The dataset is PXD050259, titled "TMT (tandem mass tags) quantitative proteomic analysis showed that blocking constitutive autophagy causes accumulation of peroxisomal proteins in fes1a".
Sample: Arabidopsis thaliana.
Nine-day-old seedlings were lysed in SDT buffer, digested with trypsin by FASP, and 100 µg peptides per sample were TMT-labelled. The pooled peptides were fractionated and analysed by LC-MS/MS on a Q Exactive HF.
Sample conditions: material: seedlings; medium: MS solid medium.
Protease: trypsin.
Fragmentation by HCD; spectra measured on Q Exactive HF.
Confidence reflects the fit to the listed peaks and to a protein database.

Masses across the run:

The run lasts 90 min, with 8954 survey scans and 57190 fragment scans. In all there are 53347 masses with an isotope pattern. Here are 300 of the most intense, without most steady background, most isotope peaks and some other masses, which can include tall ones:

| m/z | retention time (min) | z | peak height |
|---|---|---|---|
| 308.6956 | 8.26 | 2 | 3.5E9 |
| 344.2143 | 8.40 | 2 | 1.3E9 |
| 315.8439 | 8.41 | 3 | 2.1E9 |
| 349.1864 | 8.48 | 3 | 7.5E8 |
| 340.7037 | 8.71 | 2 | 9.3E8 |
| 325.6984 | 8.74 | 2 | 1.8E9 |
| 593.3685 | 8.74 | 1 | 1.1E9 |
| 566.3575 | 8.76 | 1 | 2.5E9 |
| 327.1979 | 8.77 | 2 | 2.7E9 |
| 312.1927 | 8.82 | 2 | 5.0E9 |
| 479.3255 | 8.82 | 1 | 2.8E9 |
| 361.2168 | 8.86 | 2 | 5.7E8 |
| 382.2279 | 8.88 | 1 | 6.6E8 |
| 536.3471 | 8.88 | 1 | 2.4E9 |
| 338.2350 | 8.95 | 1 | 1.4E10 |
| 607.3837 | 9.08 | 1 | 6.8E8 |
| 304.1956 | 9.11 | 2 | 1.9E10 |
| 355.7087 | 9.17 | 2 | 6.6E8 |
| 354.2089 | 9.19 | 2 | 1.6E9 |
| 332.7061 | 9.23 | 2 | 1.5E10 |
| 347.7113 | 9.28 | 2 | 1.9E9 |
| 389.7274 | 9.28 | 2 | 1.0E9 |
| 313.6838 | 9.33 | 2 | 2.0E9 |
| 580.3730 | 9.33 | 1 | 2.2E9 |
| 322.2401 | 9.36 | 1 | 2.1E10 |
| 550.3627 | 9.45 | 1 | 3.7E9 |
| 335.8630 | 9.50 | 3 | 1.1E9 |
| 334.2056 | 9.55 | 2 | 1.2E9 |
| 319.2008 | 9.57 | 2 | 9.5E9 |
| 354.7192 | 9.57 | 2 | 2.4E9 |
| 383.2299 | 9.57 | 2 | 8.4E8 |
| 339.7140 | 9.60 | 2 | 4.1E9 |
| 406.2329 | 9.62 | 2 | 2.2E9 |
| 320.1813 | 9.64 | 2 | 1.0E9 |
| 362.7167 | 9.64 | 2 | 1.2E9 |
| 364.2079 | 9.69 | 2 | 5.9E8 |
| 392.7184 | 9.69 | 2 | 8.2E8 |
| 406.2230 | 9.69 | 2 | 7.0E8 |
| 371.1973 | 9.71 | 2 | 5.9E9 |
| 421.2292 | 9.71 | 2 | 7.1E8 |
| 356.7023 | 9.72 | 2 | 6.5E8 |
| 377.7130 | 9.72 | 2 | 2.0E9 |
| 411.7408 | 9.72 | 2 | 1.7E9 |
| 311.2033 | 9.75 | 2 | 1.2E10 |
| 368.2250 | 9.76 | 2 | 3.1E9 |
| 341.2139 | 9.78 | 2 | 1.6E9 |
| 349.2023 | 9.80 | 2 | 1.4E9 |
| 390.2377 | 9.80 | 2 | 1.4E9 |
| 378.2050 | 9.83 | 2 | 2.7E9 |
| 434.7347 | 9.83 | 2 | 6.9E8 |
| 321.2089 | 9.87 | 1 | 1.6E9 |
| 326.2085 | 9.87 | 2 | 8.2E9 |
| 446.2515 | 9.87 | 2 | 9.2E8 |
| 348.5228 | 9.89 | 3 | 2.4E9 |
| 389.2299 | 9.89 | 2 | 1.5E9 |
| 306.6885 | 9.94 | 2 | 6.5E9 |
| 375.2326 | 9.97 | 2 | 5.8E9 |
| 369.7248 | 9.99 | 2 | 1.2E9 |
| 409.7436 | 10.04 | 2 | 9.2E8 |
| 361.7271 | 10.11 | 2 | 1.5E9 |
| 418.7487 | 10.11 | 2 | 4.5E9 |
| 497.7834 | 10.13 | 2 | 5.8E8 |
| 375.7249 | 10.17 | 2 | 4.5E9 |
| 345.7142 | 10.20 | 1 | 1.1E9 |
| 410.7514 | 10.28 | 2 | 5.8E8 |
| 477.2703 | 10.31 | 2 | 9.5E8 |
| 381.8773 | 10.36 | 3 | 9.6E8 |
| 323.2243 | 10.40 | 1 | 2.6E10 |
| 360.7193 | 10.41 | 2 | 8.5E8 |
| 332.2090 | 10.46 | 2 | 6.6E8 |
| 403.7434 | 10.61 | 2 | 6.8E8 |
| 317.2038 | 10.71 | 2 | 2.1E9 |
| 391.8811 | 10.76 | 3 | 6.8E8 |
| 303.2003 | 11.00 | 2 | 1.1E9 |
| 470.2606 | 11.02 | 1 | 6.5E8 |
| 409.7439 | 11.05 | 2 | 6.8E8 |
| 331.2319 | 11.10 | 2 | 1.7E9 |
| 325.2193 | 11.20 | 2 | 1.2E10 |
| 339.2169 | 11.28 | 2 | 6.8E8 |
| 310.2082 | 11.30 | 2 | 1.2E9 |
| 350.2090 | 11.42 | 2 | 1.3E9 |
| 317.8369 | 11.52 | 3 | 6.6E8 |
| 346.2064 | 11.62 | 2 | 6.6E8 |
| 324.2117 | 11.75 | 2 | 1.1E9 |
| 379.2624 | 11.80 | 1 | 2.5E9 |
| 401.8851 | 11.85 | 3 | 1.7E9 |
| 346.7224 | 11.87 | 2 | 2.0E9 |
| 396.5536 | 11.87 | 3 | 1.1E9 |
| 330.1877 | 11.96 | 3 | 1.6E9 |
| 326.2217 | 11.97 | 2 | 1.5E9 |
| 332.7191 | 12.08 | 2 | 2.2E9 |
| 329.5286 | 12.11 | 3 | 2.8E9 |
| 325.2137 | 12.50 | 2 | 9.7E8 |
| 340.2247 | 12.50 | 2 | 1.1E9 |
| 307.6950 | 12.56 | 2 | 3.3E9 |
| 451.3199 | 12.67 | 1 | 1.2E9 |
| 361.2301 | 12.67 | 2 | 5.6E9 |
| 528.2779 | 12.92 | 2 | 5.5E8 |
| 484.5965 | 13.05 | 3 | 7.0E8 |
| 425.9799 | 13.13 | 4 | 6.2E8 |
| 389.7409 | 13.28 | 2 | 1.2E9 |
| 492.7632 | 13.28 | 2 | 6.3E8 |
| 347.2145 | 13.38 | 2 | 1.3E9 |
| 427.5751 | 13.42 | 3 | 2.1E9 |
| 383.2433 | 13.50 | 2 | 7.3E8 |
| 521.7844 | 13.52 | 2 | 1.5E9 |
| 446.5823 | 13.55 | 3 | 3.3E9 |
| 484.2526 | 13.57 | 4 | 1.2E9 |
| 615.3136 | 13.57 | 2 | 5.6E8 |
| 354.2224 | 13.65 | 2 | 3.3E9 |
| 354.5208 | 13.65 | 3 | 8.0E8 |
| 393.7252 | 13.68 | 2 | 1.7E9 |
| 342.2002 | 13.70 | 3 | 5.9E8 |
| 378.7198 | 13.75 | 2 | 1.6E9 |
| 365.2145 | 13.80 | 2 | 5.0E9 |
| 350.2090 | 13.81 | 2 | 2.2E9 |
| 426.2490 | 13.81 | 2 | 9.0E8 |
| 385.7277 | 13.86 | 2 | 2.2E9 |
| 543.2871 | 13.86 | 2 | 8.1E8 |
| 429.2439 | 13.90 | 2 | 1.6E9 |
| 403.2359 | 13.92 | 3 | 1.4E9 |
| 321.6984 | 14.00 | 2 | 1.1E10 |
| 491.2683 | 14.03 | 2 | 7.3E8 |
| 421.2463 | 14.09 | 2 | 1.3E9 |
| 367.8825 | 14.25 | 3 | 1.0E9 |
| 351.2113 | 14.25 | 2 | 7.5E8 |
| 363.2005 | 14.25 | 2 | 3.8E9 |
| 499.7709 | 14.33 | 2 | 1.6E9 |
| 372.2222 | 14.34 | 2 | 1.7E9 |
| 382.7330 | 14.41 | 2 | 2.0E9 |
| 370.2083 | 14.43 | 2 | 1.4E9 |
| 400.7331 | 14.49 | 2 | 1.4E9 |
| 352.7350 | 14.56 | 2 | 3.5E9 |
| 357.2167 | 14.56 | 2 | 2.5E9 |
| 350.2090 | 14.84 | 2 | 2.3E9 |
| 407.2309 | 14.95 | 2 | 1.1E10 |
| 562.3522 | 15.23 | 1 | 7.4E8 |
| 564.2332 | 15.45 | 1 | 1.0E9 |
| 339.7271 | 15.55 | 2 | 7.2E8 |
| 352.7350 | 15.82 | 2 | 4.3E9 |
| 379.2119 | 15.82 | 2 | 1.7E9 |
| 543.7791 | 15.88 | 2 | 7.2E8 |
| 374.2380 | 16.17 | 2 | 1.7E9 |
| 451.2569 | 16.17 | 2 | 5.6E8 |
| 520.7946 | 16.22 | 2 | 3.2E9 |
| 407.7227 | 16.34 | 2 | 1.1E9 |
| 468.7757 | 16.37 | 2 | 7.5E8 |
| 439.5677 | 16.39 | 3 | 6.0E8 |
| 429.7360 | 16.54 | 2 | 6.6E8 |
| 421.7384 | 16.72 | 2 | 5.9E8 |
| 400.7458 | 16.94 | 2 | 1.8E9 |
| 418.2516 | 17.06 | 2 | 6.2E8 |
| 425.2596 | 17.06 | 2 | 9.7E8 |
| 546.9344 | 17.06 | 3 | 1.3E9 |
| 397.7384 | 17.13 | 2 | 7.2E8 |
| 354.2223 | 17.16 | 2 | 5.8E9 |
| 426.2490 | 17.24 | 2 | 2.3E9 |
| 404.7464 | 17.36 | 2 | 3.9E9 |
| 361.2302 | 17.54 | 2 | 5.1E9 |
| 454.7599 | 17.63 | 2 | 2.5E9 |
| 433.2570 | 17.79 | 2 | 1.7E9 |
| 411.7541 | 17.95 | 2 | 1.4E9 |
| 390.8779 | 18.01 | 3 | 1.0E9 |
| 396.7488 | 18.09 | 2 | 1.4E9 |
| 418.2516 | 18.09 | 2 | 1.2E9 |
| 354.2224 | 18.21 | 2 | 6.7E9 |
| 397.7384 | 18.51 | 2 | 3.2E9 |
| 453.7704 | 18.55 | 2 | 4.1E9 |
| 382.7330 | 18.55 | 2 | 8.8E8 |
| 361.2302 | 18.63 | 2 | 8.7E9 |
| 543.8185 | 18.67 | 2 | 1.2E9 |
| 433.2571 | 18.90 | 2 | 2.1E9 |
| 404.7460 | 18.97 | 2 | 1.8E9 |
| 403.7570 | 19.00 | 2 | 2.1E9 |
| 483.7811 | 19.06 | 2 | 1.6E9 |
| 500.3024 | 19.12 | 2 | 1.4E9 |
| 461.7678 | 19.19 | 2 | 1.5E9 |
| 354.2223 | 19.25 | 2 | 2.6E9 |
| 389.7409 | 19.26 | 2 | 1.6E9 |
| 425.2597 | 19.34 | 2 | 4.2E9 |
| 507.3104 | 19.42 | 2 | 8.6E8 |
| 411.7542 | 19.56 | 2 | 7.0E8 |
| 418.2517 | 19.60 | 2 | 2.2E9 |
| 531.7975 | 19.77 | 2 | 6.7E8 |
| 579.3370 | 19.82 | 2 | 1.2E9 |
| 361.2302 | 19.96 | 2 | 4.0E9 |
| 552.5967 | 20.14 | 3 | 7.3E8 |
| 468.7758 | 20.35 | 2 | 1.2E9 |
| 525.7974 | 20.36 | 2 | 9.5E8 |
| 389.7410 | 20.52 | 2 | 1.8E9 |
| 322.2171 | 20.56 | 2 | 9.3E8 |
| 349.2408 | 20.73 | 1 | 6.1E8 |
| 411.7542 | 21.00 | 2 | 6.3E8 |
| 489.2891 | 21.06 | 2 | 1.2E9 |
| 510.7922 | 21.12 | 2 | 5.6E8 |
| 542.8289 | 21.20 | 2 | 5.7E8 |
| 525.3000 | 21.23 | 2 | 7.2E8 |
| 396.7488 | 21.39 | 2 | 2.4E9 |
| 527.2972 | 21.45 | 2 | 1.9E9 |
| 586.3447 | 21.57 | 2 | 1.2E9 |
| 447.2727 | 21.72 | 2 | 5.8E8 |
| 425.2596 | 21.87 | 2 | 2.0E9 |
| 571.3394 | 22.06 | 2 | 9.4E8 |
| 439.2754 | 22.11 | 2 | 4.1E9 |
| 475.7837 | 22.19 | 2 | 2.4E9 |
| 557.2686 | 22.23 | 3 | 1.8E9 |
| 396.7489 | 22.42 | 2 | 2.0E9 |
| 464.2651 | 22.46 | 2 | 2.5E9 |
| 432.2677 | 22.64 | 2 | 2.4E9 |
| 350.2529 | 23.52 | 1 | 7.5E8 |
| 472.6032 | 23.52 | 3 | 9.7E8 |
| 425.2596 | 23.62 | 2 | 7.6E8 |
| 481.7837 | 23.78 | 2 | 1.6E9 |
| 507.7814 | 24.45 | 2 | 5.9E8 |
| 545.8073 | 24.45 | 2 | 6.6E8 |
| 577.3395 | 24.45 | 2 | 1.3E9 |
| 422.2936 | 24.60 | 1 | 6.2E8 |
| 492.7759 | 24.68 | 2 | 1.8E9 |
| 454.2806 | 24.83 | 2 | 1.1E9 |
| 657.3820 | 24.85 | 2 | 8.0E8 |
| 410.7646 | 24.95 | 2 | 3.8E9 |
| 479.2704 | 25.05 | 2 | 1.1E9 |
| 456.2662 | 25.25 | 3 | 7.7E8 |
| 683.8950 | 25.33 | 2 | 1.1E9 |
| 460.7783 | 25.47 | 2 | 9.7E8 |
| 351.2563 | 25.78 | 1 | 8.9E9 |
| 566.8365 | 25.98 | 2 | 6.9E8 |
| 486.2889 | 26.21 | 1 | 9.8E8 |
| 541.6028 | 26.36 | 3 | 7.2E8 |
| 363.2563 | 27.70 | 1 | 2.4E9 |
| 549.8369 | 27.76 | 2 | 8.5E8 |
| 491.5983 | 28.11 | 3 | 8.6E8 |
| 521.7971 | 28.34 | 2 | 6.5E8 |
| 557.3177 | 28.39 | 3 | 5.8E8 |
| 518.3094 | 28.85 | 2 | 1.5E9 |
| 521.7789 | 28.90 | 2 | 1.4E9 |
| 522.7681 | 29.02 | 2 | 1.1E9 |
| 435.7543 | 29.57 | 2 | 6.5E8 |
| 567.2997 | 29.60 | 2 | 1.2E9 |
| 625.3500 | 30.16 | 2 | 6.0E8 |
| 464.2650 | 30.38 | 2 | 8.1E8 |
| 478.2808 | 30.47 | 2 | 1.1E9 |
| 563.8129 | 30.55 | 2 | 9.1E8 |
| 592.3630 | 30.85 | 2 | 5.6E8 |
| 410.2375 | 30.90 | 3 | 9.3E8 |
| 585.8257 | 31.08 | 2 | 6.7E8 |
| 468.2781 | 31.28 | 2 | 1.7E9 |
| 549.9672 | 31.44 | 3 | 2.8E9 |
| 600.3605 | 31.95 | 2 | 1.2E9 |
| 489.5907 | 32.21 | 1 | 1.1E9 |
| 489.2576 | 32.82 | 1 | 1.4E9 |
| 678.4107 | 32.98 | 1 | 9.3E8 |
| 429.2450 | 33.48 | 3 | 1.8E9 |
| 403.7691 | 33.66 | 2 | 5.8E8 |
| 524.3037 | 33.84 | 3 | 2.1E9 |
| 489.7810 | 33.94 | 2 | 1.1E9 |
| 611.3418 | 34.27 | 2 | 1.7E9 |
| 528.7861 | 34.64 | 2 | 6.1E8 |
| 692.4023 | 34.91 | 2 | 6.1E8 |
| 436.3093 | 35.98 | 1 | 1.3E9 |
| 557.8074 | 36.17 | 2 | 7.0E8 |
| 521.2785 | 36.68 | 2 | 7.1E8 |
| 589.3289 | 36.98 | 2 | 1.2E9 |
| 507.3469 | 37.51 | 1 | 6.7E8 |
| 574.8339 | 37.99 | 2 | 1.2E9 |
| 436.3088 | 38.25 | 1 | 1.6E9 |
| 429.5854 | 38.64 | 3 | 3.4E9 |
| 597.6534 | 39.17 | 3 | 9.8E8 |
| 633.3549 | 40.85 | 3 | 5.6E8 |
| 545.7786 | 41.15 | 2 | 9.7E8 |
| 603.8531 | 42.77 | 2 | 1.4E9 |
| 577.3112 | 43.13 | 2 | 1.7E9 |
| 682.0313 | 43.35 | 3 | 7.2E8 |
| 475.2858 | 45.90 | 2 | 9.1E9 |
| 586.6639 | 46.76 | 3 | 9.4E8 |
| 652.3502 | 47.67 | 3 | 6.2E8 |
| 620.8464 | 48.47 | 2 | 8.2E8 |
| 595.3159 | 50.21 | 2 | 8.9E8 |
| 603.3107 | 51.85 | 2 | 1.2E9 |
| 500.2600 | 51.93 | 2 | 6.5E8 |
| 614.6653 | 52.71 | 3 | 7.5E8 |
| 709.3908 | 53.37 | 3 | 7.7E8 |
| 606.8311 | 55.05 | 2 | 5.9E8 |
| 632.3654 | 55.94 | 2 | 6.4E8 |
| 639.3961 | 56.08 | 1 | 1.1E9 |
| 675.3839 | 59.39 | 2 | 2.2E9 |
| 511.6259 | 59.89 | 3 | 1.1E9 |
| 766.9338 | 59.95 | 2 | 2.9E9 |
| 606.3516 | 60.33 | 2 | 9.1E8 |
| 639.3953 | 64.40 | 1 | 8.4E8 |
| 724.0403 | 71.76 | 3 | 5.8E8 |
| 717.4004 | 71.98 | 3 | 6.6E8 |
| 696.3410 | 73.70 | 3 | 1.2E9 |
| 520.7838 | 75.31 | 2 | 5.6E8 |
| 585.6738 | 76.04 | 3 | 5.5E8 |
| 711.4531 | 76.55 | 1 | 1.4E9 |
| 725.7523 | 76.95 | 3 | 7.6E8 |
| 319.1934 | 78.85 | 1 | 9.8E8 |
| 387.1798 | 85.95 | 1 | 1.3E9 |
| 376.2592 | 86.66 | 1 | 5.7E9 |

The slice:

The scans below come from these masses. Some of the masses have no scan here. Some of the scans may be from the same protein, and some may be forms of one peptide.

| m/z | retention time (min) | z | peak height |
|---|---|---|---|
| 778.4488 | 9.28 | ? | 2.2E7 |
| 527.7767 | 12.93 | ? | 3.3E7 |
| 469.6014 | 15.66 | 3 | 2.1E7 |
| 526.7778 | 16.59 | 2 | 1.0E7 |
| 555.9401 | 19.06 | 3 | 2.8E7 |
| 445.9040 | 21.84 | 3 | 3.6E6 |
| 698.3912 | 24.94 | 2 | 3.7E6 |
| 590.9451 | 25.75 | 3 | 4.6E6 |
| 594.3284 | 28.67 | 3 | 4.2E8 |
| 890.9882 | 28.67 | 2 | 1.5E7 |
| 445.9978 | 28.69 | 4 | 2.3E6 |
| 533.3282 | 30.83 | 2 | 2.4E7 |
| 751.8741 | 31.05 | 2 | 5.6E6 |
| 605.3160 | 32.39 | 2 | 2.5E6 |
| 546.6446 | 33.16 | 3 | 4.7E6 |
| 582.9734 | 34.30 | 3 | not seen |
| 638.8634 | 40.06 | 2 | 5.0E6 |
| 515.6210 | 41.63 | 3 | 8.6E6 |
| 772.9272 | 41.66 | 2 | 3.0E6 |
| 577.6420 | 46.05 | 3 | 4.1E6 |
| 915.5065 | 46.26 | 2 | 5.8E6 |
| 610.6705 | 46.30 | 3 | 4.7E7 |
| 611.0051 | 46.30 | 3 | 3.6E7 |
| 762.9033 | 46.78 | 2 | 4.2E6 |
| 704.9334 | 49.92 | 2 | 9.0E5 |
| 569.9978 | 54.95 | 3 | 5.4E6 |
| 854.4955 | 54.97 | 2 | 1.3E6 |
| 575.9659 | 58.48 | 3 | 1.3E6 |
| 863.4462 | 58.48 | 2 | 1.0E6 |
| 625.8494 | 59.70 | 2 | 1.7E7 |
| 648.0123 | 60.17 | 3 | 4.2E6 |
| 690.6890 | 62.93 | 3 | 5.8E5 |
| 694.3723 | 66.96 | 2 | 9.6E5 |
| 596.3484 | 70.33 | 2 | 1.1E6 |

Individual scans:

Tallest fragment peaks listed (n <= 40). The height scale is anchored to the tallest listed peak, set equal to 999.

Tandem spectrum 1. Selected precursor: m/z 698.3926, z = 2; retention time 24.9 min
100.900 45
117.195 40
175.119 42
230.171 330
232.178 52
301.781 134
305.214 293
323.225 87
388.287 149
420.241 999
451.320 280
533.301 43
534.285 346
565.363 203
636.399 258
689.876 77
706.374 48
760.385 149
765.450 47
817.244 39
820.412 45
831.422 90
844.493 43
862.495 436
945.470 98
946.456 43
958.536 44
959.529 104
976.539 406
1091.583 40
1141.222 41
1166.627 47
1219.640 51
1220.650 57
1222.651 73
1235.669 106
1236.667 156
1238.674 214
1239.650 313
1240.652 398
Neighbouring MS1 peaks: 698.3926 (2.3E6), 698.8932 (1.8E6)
Best hit: [TMTpro]-N[Deamidated]NPEANK[TMTpro] (very strong)
Protein: Oxalate--CoA ligase (AAE3, Q9SMT7)
Fragment assignments: intact tag 305.214; b1 420.241; y1 451.320; b2 534.285; y2 565.363; y3 636.399; precursor-NH3++ 689.876; b4 760.385; y4 765.450; b5 831.422; y5-H2O 844.493; y5 862.495; b6 945.470; y6-H2O 958.536; y6 976.539

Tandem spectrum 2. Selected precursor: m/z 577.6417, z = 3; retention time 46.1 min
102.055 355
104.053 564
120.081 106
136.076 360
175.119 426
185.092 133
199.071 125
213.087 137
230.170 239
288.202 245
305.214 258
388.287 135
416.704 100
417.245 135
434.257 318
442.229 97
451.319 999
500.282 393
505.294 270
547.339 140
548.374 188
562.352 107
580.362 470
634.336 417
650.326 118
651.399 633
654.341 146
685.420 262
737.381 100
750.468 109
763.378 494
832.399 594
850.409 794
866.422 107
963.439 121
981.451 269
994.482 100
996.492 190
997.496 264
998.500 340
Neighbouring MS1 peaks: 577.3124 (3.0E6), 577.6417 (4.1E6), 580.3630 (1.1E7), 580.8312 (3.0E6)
Best hit: [TMTpro]-EAEESMVAEK[TMTpro] (very strong)
Protein: Eukaryotic translation initiation factor 3 subunit M (F14P3.15, Q8W4A0)
Fragment assignments: E immonium 102.055; M immonium 104.053; intact tag 305.214; b1 434.257; y1 451.319; b2 505.294; y2-H2O 562.352; y2 580.362; b3 634.336; y3 651.399; y4 750.468; b4 763.378; b5-H2O 832.399; b5 850.409; b6-H2O 963.439; b6 981.451

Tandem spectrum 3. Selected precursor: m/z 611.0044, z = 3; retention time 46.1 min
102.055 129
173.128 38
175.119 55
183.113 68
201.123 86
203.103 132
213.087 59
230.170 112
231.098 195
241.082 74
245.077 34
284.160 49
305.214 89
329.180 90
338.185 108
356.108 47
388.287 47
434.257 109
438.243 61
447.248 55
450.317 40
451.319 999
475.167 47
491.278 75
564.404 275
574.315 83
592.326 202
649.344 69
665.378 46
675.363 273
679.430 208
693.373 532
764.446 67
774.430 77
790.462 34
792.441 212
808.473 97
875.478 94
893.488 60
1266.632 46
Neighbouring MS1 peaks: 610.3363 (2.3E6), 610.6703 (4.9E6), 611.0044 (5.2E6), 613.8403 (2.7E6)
Best hit: [TMTpro]-EGTTVTEEDIK[TMTpro] at M+1 (very strong)
Protein: Oxalate--CoA ligase (AAE3, Q9SMT7)
Fragment assignments: E immonium 102.055; int. TV-CO 173.128; int. TV-H2O 183.113; int. TV 201.123; int. TT 203.103; int. TE-H2O 213.087; int. TE 231.098; int. ED 245.077; intact tag 305.214; b1 434.257; y9+++ 447.248; y1 451.319; int. TEED 475.167; b2 491.278; y2 564.404; b3-H2O 574.315; b3 592.326; a4 665.378; b4-H2O 675.363; y3 679.430; b4 693.373; a5 764.446; b5-H2O 774.430; y4-H2O 790.462; b5 792.441; y4 808.473; b6-H2O 875.478; b6 893.488

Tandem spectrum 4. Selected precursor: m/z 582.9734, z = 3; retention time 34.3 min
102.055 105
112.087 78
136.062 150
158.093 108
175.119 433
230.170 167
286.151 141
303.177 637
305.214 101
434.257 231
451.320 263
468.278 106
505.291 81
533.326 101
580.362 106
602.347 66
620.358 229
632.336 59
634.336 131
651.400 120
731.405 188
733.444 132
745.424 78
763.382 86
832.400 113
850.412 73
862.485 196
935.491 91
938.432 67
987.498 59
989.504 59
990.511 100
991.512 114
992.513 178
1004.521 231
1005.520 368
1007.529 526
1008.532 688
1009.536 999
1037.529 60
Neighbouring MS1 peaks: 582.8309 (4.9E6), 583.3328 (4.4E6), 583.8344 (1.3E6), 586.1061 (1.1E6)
Relative to scan 2, the neutral mass is about 16.00 Da heavier. Shared peaks include scan 2's b1, b2, b3, b4, b5, y1, y2 and y3.
Best hit: [TMTpro]-EAEESM[Oxidation]VAEK[TMTpro] (very strong)
Protein: Eukaryotic translation initiation factor 3 subunit M (F14P3.15, Q8W4A0)
Fragment assignments: E immonium 102.055; intact tag 305.214; b1 434.257; y1 451.320; b2 505.291; y2 580.362; b3 634.336; y3 651.400; y4-NH3 733.444; b4 763.382; b5-H2O 832.400; b5 850.412
Likely also present: [TMTpro]-EVSLEQR, 2+, precursor 582.83. Ions: y1 175.119; y2 303.177; b2 533.326; b3 620.358; y5 632.336; y6 731.405; b5 862.485

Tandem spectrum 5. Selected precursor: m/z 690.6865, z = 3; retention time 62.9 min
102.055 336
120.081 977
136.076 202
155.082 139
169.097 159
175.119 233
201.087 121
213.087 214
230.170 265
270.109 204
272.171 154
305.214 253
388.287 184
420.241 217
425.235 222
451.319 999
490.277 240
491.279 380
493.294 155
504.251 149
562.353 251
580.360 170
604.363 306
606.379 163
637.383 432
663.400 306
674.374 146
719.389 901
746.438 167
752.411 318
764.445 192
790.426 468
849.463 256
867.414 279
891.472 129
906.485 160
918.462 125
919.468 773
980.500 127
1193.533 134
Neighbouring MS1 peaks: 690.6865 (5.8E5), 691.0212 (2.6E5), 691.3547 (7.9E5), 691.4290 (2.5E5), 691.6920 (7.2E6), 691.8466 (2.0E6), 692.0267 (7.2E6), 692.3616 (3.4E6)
Best hit: [TMTpro]-STIGTLSEENEDAFPR (strong)
Protein: Homeodomain-like superfamily protein (At4g39160, F4JVA4)
Fragment assignments: E immonium 102.055; F immonium 120.081; y1 175.119; y2 272.171; intact tag 305.214; y4 490.277; b2 493.294; b3 606.379; b4 663.400; b5-H2O 746.438; b5 764.445

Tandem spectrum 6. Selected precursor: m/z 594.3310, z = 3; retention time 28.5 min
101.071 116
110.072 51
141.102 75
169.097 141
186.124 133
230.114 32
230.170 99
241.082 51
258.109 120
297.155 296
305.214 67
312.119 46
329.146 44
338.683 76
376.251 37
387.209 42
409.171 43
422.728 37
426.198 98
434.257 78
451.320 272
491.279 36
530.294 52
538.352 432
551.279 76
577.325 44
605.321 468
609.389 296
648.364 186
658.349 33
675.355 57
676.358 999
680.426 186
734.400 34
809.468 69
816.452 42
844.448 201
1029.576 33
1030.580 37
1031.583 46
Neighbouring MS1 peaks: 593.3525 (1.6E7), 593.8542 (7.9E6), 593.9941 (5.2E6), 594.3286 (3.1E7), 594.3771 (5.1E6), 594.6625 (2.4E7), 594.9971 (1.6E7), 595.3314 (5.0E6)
Best hit: [TMTpro]-EGNAPAQEAASK[TMTpro] (strong)
Protein: Oxalate--CoA ligase (AAE3, Q9SMT7)
Fragment assignments: Q immonium 101.071; int. AP-CO 141.102; int. AP 169.097; int. AAS 230.114; int. QE 258.109; int. PAQ 297.155; intact tag 305.214; int. AQE 329.146; int. PAQE 426.198; b1 434.257; y1 451.320; b2 491.279; y2 538.352; a3 577.325; b3 605.321; y3 609.389; a4 648.364; b4-H2O 658.349; b4 676.358; y4 680.426; y5 809.468; a6 816.452; b6 844.448

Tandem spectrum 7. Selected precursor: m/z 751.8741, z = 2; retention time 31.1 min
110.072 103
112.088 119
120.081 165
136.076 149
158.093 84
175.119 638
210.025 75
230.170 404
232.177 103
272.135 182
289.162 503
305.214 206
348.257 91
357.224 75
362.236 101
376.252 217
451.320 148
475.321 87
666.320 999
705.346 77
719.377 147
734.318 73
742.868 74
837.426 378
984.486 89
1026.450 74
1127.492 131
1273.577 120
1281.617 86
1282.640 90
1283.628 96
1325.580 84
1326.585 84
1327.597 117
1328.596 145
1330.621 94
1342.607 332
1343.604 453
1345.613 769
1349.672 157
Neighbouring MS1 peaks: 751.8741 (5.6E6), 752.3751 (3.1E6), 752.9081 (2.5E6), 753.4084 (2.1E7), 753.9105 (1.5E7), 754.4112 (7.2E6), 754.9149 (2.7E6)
Best hit: [TMTpro]-ATSSADFTENR (very strong)
Protein: Casein kinase 1-like protein 13 (CKL13, Q5XF24) (or a close relative)
Fragment assignments: R-NH3 immonium 112.088; F immonium 120.081; y1-NH3 158.093; y1 175.119; y2-NH3 272.135; y2 289.162; intact tag 305.214; a1 348.257; b1 376.252; y5 666.320; precursor-H2O++ 742.868; b6 837.426; b7 984.486; y9 1026.450; y10 1127.492

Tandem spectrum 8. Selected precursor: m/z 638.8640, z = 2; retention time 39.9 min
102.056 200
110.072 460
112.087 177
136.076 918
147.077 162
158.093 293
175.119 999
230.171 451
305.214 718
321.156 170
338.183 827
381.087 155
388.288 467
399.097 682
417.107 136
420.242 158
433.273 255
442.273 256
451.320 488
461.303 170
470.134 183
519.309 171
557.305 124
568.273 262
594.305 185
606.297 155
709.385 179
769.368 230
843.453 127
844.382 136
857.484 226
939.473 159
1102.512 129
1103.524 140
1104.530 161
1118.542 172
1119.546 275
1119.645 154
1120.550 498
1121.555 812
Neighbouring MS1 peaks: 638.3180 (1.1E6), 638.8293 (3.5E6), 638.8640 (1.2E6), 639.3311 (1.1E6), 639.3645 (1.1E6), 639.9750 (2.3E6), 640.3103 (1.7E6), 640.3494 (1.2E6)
Best hit: [TMTpro]-DVIEQVNR (moderate); alternatively [TMTpro]-DVLRENAR (very weak)
Protein: ATPase GET3A (GET3A, Q949M9), if the peptide is right
Fragment assignments (best match): E immonium 102.056; R-NH3 immonium 112.087; y1-NH3 158.093; y1 175.119; intact tag 305.214; b1 420.242; b2 519.309; y7 857.484

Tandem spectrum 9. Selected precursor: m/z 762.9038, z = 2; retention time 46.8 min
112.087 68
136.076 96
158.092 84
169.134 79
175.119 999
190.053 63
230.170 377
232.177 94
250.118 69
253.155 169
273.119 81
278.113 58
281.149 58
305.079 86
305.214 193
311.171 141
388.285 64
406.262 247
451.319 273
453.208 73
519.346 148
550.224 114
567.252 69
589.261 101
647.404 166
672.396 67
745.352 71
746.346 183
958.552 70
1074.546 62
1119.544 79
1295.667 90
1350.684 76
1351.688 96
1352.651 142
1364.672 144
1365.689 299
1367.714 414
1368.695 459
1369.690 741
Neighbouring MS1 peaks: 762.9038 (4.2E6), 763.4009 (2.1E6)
Best hit: [TMTpro]-TLQDPVNYDR (very strong)
Protein: ATP:AMP phosphotransferase (AT9943_LOCUS22941, A0A7G2FIH1)
Fragment assignments: R-NH3 immonium 112.087; Y immonium 136.076; y1-NH3 158.092; y1 175.119; y2-NH3 273.119; intact tag 305.214; int. PVN 311.171; b1 406.262; y3 453.208; b2 519.346; y4-NH3 550.224; y4 567.252; int. PVNYD 589.261; b3 647.404; y6-NH3 746.346; b6 958.552; y9 1119.544; b9 1350.684; b9 isotope 1351.688

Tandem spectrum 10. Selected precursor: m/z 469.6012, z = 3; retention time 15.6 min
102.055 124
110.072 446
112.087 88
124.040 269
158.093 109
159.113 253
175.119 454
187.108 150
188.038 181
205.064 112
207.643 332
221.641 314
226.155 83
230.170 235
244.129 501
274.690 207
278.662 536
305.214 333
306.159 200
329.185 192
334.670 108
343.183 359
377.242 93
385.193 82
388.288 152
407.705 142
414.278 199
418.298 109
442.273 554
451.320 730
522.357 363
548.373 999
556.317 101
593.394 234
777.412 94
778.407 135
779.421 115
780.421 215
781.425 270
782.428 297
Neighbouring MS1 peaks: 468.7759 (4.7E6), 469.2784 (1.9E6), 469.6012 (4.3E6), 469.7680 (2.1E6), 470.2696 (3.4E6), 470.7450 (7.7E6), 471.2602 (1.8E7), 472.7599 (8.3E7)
Best hit: [TMTpro]-HNEEAAK[TMTpro] (very strong)
Protein: Cyclin-dependent kinase C-2 (CDKC-2, Q8W4P1)
Fragment assignments: E immonium 102.055; H immonium 110.072; b1++ 221.641; b2++ 278.662; intact tag 305.214; b3-NH3++ 334.670; b3++ 343.183; b4++ 407.705; a1 414.278; b1 442.273; y1 451.320; y2 522.357; b2 556.317; y3 593.394

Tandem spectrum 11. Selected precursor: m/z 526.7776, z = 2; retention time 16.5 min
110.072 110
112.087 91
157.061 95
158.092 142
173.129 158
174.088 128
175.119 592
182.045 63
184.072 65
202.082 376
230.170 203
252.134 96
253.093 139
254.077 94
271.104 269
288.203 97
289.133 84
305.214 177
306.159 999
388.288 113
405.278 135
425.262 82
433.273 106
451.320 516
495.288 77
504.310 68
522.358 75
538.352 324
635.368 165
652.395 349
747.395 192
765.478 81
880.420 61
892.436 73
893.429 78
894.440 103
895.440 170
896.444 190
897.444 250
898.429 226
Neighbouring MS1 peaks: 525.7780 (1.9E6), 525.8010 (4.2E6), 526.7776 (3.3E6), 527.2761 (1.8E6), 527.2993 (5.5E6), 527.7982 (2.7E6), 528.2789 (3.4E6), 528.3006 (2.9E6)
Best hit: [TMTpro]-QAAGDMR (strong)
Protein: Translocase of chloroplast 132, chloroplastic (TOC132, Q9SLF3) (or a close relative)
Fragment assignments: R-NH3 immonium 112.087; y1-NH3 158.092; y1 175.119; y2-NH3 289.133; intact tag 305.214; y2 306.159; a1 405.278; b1 433.273; b2 504.310; b5 747.395

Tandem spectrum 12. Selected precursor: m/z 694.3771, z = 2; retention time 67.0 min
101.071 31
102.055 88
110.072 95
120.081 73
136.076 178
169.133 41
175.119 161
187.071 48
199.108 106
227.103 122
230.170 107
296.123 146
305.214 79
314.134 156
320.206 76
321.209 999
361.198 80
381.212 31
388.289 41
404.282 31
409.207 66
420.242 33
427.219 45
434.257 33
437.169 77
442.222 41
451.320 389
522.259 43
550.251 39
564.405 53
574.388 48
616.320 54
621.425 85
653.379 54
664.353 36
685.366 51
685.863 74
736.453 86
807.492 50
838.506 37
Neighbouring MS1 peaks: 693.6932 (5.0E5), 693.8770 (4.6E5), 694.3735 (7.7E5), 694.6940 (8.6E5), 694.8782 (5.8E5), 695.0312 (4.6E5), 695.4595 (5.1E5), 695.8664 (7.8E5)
Best hit: no confident match

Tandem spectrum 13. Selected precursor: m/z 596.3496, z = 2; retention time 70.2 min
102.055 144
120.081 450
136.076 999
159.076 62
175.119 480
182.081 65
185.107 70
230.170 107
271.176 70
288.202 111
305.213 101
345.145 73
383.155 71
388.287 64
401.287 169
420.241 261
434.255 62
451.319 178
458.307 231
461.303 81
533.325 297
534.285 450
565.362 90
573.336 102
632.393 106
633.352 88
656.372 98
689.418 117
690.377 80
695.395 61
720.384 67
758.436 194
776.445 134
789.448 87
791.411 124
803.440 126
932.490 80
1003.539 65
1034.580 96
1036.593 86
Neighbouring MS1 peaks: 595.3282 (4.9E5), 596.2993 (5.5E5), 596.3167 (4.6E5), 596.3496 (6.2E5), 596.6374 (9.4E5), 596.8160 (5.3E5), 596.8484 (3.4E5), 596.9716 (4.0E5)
Best hit: [TMTpro]-EIEDILR (very weak); alternatively [TMTpro]-ELEDLLR (very weak); alternatively [TMTpro]-ELEDIIR (very weak)
Protein: Trihelix transcription factor GT-1 (GT-1, Q9FX53) (or a close relative)
Fragment assignments (best match): E immonium 102.055; y1 175.119; y2-NH3 271.176; y2 288.202; intact tag 305.213; y3 401.287; b1 434.255; y6 758.436; b4 791.411

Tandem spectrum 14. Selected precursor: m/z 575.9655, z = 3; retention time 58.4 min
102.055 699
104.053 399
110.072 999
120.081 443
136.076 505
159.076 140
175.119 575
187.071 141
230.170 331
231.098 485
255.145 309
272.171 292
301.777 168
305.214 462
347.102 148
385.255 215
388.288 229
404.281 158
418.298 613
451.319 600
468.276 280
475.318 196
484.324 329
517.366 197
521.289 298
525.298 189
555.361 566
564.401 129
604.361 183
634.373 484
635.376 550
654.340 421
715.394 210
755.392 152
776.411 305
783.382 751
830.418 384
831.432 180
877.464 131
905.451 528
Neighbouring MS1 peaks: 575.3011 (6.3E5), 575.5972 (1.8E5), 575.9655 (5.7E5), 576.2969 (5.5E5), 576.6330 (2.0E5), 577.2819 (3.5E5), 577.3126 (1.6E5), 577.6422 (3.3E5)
Best hit: [TMTpro]-YGEEIN[Deamidated]C[Carbamidomethyl]AVIPR (strong)
Protein: Oxalate--CoA ligase (AAE3, Q9SMT7)
Fragment assignments: E immonium 102.055; Y immonium 136.076; y1 175.119; y2-NH3 255.145; y2 272.171; intact tag 305.214; int. N[Deamidated]C[Carbamidomethyl]A 347.102; y3 385.255; b1 468.276; y4 484.324; b2 525.298; y5 555.361; b3 654.340; y6 715.394; a4 755.392; b4 783.382; y7 830.418

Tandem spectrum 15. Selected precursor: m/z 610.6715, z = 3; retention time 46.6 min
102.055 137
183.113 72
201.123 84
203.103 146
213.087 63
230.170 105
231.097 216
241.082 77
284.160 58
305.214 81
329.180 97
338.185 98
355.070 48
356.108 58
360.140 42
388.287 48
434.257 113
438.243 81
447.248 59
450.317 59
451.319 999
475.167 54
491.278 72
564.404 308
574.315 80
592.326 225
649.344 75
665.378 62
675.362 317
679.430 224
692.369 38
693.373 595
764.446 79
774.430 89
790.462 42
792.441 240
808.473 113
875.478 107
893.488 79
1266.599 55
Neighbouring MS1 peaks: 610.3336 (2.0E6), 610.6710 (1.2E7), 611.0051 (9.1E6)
Best hit: [TMTpro]-EGTTVTEEDIK[TMTpro] (very strong)
Protein: Oxalate--CoA ligase (AAE3, Q9SMT7)
Fragment assignments: E immonium 102.055; int. TV-H2O 183.113; int. TV 201.123; int. TT 203.103; int. TE-H2O 213.087; int. TE 231.097; intact tag 305.214; int. TEE 360.140; b1 434.257; y9+++ 447.248; y1 451.319; int. TEED 475.167; b2 491.278; y2 564.404; b3-H2O 574.315; b3 592.326; a4 665.378; b4-H2O 675.362; y3 679.430; b4 693.373; a5 764.446; b5-H2O 774.430; y4-H2O 790.462; b5 792.441; y4 808.473; b6-H2O 875.478; b6 893.488; b9 1266.599

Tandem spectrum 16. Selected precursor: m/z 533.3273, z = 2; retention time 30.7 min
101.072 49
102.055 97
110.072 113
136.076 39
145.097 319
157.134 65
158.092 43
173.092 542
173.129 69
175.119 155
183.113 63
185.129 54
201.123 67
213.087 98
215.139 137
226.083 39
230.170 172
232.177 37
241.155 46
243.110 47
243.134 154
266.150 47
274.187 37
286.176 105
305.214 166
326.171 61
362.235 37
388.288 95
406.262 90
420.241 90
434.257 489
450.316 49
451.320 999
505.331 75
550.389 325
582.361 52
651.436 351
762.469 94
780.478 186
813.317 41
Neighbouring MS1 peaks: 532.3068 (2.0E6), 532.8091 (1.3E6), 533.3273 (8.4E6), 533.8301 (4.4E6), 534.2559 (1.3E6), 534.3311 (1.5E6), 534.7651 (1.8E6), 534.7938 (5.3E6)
Best hit: TAIETVK[TMTpro] (very strong)
Protein: Ubiquitin receptor RAD23d (RAD23D, Q84L30)
Fragment assignments: E immonium 102.055; a2 145.097; int. AI-CO 157.134; b2 173.092; int. TV-CO 173.129; int. TV-H2O 183.113; int. AI 185.129; int. TV 201.123; int. IE-CO 215.139; int. IE 243.134; b3 286.176; intact tag 305.214; y1 451.320; y2 550.389; y3 651.436; y4-H2O 762.469; y4 780.478

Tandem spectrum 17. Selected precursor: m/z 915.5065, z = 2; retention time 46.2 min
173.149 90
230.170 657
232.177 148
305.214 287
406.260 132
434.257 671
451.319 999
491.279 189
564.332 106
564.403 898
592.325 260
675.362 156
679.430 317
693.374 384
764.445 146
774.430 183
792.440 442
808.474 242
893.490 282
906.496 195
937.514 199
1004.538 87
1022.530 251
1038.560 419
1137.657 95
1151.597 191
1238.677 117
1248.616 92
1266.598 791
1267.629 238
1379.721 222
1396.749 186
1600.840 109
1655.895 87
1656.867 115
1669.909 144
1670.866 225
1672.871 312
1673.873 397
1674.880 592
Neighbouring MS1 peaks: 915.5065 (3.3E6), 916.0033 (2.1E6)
The same neutral mass as scan 15, in a different charge state and at about the same time. The peaks in common include that scan's b4, b5, b6, b9, y1, y2, y3 and y4.
Best hit: [TMTpro]-EGTTVTEEDIK[TMTpro] (very strong)
Protein: Oxalate--CoA ligase (AAE3, Q9SMT7)
Fragment assignments: intact tag 305.214; a1 406.260; b1 434.257; y1 451.319; b2 491.279; a3 564.332; y2 564.403; b3 592.325; b4-H2O 675.362; y3 679.430; b4 693.374; a5 764.445; b5-H2O 774.430; b5 792.440; y4 808.474; b6 893.490; precursor-H2O++ 906.496; y5 937.514; b7 1022.530; y6 1038.560; y8 1238.677; b9 1266.598; y10-NH3 1379.721; y10 1396.749

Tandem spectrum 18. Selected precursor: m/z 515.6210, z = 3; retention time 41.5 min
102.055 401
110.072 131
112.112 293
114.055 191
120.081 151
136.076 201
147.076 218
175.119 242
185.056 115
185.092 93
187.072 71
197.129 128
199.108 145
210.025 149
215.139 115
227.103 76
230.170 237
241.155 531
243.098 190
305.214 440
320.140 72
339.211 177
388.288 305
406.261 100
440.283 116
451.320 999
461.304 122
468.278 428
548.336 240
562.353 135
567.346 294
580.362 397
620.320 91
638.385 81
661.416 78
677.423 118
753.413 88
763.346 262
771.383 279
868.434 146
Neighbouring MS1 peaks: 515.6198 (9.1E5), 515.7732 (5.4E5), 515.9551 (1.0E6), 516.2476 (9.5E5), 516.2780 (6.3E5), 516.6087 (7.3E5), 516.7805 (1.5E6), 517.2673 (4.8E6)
Best hit: [TMTpro]-YVADDPEK[TMTpro] (very strong)
Protein: Acyl-coenzyme A oxidase 2, peroxisomal (ACX2, O65201)
Fragment assignments: E immonium 102.055; Y immonium 136.076; intact tag 305.214; y3++ 339.211; a1 440.283; y1 451.320; b1 468.278; y2-H2O 562.353; b2 567.346; y2 580.362; b3 638.385; b4 753.413; b5 868.434

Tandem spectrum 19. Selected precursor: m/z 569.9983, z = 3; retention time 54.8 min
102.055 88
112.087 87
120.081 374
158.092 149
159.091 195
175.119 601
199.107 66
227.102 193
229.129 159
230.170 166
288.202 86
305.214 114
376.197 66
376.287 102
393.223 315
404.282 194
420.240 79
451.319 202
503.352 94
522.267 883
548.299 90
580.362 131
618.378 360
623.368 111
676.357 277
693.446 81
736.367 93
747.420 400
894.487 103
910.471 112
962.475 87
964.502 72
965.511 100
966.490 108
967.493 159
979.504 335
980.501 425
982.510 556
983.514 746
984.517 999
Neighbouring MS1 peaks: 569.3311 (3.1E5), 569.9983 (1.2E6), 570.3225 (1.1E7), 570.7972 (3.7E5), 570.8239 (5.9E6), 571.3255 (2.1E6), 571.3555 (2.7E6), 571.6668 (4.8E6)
Best hit: [TMTpro]-DQQPELLEK[TMTpro] (strong)
Protein: Signal recognition particle subunit SRP54 3 (SRP-54C, P49967)
Fragment assignments: E immonium 102.055; intact tag 305.214; b1 420.240; y1 451.319; b2 548.299; y2 580.362; b3 676.357; y3 693.446
Likely also present: [TMTpro]-VVDEFAR, 2+, precursor 570.32. Ions: y1 175.119; y3 393.223; b2 503.352; y4 522.267; b3 618.378; y6 736.367; b4 747.420; b5 894.487

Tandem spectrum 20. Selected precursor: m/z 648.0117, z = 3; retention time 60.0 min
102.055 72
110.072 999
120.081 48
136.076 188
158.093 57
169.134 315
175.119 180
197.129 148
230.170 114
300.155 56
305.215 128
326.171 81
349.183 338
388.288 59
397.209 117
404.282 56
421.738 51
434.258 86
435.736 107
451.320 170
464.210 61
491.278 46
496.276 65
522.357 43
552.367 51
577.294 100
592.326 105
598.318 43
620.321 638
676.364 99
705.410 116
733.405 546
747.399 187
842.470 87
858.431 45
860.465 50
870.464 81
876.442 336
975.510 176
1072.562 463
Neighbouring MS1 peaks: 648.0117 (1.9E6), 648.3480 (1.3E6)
Best hit: [TMTpro]-EGELHPVEAVIDSSR (very strong)
Protein: hypothetical protein (At3g58600, A0A384KZ18)
Fragment assignments: E immonium 102.055; H immonium 110.072; y1-NH3 158.093; int. PV-CO 169.134; y1 175.119; int. PV 197.129; int. GEL 300.155; intact tag 305.215; int. PVE 326.171; y3 349.183; int. PVEA 397.209; b1 434.258; b5++ 435.736; y4 464.210; b2 491.278; int. PVEAV 496.276; y5 577.294; a3 592.326; b8++ 598.318; b3 620.321; y6 676.364; a4 705.410; b4 733.405; y7 747.399; a5 842.470; y8-H2O 858.431; b5 870.464; y8 876.442; y9 975.510; y10 1072.562

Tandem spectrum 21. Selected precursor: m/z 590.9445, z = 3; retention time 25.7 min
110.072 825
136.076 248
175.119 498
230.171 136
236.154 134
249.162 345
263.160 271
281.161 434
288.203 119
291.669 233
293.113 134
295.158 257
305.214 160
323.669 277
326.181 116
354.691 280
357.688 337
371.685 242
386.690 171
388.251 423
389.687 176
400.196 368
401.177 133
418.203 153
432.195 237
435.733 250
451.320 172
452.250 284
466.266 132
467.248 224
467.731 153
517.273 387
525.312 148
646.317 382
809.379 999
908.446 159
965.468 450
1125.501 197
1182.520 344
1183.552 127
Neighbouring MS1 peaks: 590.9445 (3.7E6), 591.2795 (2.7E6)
Best hit: [TMTpro]-M[Oxidation]HGC[Carbamidomethyl]GVYEVNER (very strong)
Protein: Protein TIC 100 (TIC100, Q8LPR8)
Fragment assignments: H immonium 110.072; Y immonium 136.076; y1 175.119; int. YE 293.113; b2++ 295.158; intact tag 305.214; b3++ 323.669; y3-H2O 400.196; y3-NH3 401.177; y3 418.203; b5++ 432.195; b1 452.250; y4 517.273; b2-CH4SO 525.312; y5 646.317; y6 809.379; y7 908.446; y8 965.468; y10 1182.520

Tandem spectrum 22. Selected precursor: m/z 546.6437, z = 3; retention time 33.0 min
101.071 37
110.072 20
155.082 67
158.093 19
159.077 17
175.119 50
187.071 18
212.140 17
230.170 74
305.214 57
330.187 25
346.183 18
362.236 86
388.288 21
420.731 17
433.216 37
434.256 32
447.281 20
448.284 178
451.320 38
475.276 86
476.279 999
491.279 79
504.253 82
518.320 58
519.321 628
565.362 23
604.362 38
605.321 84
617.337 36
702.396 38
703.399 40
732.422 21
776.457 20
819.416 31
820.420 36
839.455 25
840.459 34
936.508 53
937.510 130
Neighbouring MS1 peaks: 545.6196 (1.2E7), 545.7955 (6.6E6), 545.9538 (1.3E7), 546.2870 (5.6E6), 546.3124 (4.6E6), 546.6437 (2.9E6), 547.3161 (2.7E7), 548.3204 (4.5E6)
Best hit: [TMTpro]-GEIQEPNNK[TMTpro] at M+1 (strong)
Protein: Oxalate--CoA ligase (AAE3, Q9SMT7)
Fragment assignments: Q immonium 101.071; intact tag 305.214; b1 362.236; y1 451.320; b2 491.279; y2 565.362; b3 604.362; b4 732.422; y4 776.457

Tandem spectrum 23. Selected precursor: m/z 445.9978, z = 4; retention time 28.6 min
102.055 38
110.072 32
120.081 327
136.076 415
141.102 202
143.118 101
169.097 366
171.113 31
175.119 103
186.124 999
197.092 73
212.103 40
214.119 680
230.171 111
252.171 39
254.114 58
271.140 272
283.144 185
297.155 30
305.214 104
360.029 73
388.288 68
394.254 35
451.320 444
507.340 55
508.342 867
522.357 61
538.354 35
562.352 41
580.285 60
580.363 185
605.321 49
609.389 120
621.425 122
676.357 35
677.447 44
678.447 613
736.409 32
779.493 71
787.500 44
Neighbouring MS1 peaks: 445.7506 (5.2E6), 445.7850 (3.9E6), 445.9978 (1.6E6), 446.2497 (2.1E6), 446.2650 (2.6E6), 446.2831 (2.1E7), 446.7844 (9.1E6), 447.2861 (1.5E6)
The same neutral mass as scan 6, at another charge and at about the same time. Shared peaks include that scan's b3, b4, y1, y2 and y3.
Best hit: [TMTpro]-EGNAPAQEAASK[TMTpro] (strong)
Protein: Oxalate--CoA ligase (AAE3, Q9SMT7)
Fragment assignments: E immonium 102.055; intact tag 305.214; y1 451.320; y2 538.354; b3 605.321; y3 609.389; b4 676.357

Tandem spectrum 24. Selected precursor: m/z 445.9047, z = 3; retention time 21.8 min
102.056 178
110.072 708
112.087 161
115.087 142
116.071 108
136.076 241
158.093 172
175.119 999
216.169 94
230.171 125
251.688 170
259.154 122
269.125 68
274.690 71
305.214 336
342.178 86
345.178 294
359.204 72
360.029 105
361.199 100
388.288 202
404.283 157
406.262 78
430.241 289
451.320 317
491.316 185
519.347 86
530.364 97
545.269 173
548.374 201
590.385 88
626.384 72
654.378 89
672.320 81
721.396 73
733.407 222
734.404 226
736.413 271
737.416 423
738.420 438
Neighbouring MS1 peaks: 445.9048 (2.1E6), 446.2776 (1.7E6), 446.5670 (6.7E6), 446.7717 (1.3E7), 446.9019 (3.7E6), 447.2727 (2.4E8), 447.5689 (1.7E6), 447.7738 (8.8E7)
Best hit: [TMTpro]-VSYHDAPSR (very strong)
Protein: F10A5.22 (Q9LQZ9)
Fragment assignments: H immonium 110.072; R-NH3 immonium 112.087; Y immonium 136.076; y1-NH3 158.093; y1 175.119; intact tag 305.214; y3-NH3 342.178; y3 359.204; b1 404.283; y4 430.241; b2 491.316; y5 545.269; a3 626.384; b3 654.378

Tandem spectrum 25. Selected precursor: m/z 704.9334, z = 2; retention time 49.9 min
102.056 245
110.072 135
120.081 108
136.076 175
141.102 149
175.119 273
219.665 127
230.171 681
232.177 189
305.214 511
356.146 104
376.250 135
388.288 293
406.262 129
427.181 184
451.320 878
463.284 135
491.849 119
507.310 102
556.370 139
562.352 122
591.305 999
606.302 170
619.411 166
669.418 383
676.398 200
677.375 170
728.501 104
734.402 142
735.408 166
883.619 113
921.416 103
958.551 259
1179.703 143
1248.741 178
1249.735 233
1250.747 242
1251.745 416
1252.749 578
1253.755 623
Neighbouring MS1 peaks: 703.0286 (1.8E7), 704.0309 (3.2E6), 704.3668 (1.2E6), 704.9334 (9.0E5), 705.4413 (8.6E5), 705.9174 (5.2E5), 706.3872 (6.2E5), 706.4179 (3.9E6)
Best hit: not identified

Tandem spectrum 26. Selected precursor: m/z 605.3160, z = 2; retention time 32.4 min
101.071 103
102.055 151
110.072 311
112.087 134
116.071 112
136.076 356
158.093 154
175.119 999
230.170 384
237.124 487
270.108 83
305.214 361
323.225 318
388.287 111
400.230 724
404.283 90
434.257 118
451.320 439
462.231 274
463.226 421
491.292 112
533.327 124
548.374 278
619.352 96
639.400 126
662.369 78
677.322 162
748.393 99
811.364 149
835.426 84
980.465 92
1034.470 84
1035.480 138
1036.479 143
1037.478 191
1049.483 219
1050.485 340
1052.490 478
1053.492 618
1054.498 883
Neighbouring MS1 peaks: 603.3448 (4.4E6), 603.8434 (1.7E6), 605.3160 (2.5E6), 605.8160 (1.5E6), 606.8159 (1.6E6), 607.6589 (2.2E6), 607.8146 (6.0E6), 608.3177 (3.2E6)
Best hit: [TMTpro]-WQESAER (very strong)
Protein: Uncharacterized protein (At5g28740, A0A178ULT4)
Fragment assignments: Q immonium 101.071; E immonium 102.055; R-NH3 immonium 112.087; y1-NH3 158.093; y1 175.119; intact tag 305.214; y4 462.231; b1 491.292; b2 619.352; b3 748.393; b4 835.426

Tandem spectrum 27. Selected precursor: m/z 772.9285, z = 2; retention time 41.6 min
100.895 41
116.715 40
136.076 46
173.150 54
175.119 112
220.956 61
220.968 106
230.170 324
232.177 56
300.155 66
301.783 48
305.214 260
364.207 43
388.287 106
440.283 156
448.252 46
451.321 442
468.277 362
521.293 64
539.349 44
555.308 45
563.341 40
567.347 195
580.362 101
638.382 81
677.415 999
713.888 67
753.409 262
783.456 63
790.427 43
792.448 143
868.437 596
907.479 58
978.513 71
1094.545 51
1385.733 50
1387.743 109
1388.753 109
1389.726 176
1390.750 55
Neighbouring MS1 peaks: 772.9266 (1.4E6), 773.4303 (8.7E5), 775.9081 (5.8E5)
Same neutral mass as scan 18, in a different charge state and at about the same time. Recurring here: scan 18's b1, b2, b3, b4, b5, y1 and y2.
Best hit: [TMTpro]-YVADDPEK[TMTpro] (very strong)
Protein: Acyl-coenzyme A oxidase 2, peroxisomal (ACX2, O65201)
Fragment assignments: Y immonium 136.076; intact tag 305.214; a1 440.283; y1 451.321; b1 468.277; a2 539.349; y2-NH3 563.341; b2 567.347; y2 580.362; b3 638.382; y3 677.415; b4 753.409; y4 792.448; b5 868.437; y5 907.479; y6 978.513; b7 1094.545

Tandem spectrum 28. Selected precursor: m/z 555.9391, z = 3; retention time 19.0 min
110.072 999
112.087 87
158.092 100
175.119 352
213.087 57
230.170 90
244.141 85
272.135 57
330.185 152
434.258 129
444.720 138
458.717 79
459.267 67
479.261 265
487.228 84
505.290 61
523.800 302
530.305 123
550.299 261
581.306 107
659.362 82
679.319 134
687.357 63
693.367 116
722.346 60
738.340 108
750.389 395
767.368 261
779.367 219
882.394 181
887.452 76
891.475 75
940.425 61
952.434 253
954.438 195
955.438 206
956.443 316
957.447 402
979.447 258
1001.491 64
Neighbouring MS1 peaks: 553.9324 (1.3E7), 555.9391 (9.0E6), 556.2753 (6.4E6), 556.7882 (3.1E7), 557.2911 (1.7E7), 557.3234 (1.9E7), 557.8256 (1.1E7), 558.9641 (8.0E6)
Best hit: [TMTpro]-EAC[Carbamidomethyl]GGHGYAAVNR (very strong)
Protein: Acyl-coenzyme A oxidase 2, peroxisomal (ACX2, O65201)
Fragment assignments: H immonium 110.072; R-NH3 immonium 112.087; y1-NH3 158.092; y1 175.119; y2-NH3 272.135; b1 434.258; b6++ 458.717; y4 459.267; b7++ 487.228; b2 505.290; y5 530.305; y6 693.367; b4 722.346; y7 750.389; b5 779.367; y8 887.452; b7-H2O 955.438; y10 1001.491

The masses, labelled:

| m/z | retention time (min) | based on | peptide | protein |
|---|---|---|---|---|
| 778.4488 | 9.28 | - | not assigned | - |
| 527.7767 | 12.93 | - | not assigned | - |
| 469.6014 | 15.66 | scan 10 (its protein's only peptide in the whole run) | [TMTpro]-HNEEAAK[TMTpro] | CDKC-2 (rests on one peptide) |
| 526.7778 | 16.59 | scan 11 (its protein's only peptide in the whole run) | [TMTpro]-QAAGDMR | TOC132 (or a close relative) (rests on one peptide) |
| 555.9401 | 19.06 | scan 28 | [TMTpro]-EAC[Carbamidomethyl]GGHGYAAVNR | ACX2 |
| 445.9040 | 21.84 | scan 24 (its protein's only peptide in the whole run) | [TMTpro]-VSYHDAPSR | F10A5.22 (Q9LQZ9) (rests on one peptide) |
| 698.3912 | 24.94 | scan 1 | [TMTpro]-N[Deamidated]NPEANK[TMTpro] | AAE3 |
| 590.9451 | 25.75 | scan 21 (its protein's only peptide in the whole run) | [TMTpro]-M[Oxidation]HGC[Carbamidomethyl]GVYEVNER | TIC100 (rests on one peptide) |
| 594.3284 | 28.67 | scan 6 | [TMTpro]-EGNAPAQEAASK[TMTpro] | AAE3 |
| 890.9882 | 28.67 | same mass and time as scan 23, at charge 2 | [TMTpro]-EGNAPAQEAASK[TMTpro] | AAE3 |
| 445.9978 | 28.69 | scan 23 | [TMTpro]-EGNAPAQEAASK[TMTpro] | AAE3 |
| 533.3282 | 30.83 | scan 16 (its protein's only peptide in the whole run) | TAIETVK[TMTpro] | RAD23D (rests on one peptide) |
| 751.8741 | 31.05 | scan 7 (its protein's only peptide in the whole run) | [TMTpro]-ATSSADFTENR | CKL13 (or a close relative) (rests on one peptide) |
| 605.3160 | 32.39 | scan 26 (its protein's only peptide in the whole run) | [TMTpro]-WQESAER | Uncharacterized protein (A0A178ULT4) (rests on one peptide) |
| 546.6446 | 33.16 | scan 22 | [TMTpro]-GEIQEPNNK[TMTpro] at M+1 | AAE3 |
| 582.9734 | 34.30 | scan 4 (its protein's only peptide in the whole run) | [TMTpro]-EAEESM[Oxidation]VAEK[TMTpro] | F14P3.15 (rests on one peptide) |
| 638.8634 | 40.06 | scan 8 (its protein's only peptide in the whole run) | [TMTpro]-DVIEQVNR (uncertain) | GET3A, if the peptide is right (rests on one peptide) |
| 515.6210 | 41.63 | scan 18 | [TMTpro]-YVADDPEK[TMTpro] | ACX2 |
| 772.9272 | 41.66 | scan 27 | [TMTpro]-YVADDPEK[TMTpro] | ACX2 |
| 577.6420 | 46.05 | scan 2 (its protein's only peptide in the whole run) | [TMTpro]-EAEESMVAEK[TMTpro] | F14P3.15 (rests on one peptide) |
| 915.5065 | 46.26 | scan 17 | [TMTpro]-EGTTVTEEDIK[TMTpro] | AAE3 |
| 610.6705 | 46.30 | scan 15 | [TMTpro]-EGTTVTEEDIK[TMTpro] | AAE3 |
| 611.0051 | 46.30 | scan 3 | [TMTpro]-EGTTVTEEDIK[TMTpro] at M+1 | AAE3 |
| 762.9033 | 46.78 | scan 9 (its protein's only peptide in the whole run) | [TMTpro]-TLQDPVNYDR | ATP:AMP phosphotransferase (A0A7G2FIH1) (rests on one peptide) |
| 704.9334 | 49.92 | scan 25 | not assigned | - |
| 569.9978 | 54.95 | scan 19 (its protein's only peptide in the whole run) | [TMTpro]-DQQPELLEK[TMTpro] | SRP-54C (rests on one peptide) |
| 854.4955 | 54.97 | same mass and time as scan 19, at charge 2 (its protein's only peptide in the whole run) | [TMTpro]-DQQPELLEK[TMTpro] | SRP-54C (rests on one peptide) |
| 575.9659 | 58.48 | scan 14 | [TMTpro]-YGEEIN[Deamidated]C[Carbamidomethyl]AVIPR | AAE3 |
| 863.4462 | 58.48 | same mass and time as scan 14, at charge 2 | [TMTpro]-YGEEIN[Deamidated]C[Carbamidomethyl]AVIPR | AAE3 |
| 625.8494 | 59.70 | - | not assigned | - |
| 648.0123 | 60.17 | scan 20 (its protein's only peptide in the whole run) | [TMTpro]-EGELHPVEAVIDSSR | hypothetical protein (A0A384KZ18) (rests on one peptide) |
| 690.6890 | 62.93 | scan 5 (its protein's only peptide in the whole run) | [TMTpro]-STIGTLSEENEDAFPR | Homeodomain-like superfamily protein (F4JVA4) (rests on one peptide) |
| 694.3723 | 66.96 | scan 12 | not assigned | - |
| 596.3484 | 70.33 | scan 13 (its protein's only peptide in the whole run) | [TMTpro]-EIEDILR (I or L uncertain) | GT-1 (or a close relative) (rests on one peptide) |

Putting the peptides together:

- Scans 1, 3, 6, 14, 15, 17, 22 and 23: 5 peptides of Oxalate--CoA ligase (AAE3, Q9SMT7). These scans cover residues 112-123, 352-360, 376-382 and 449-471 of its 514 residues.
- Scans 18, 27 and 28: 2 peptides of Acyl-coenzyme A oxidase 2, peroxisomal (ACX2, O65201). These scans cover residues 121-128 and 448-460 of its 692 residues.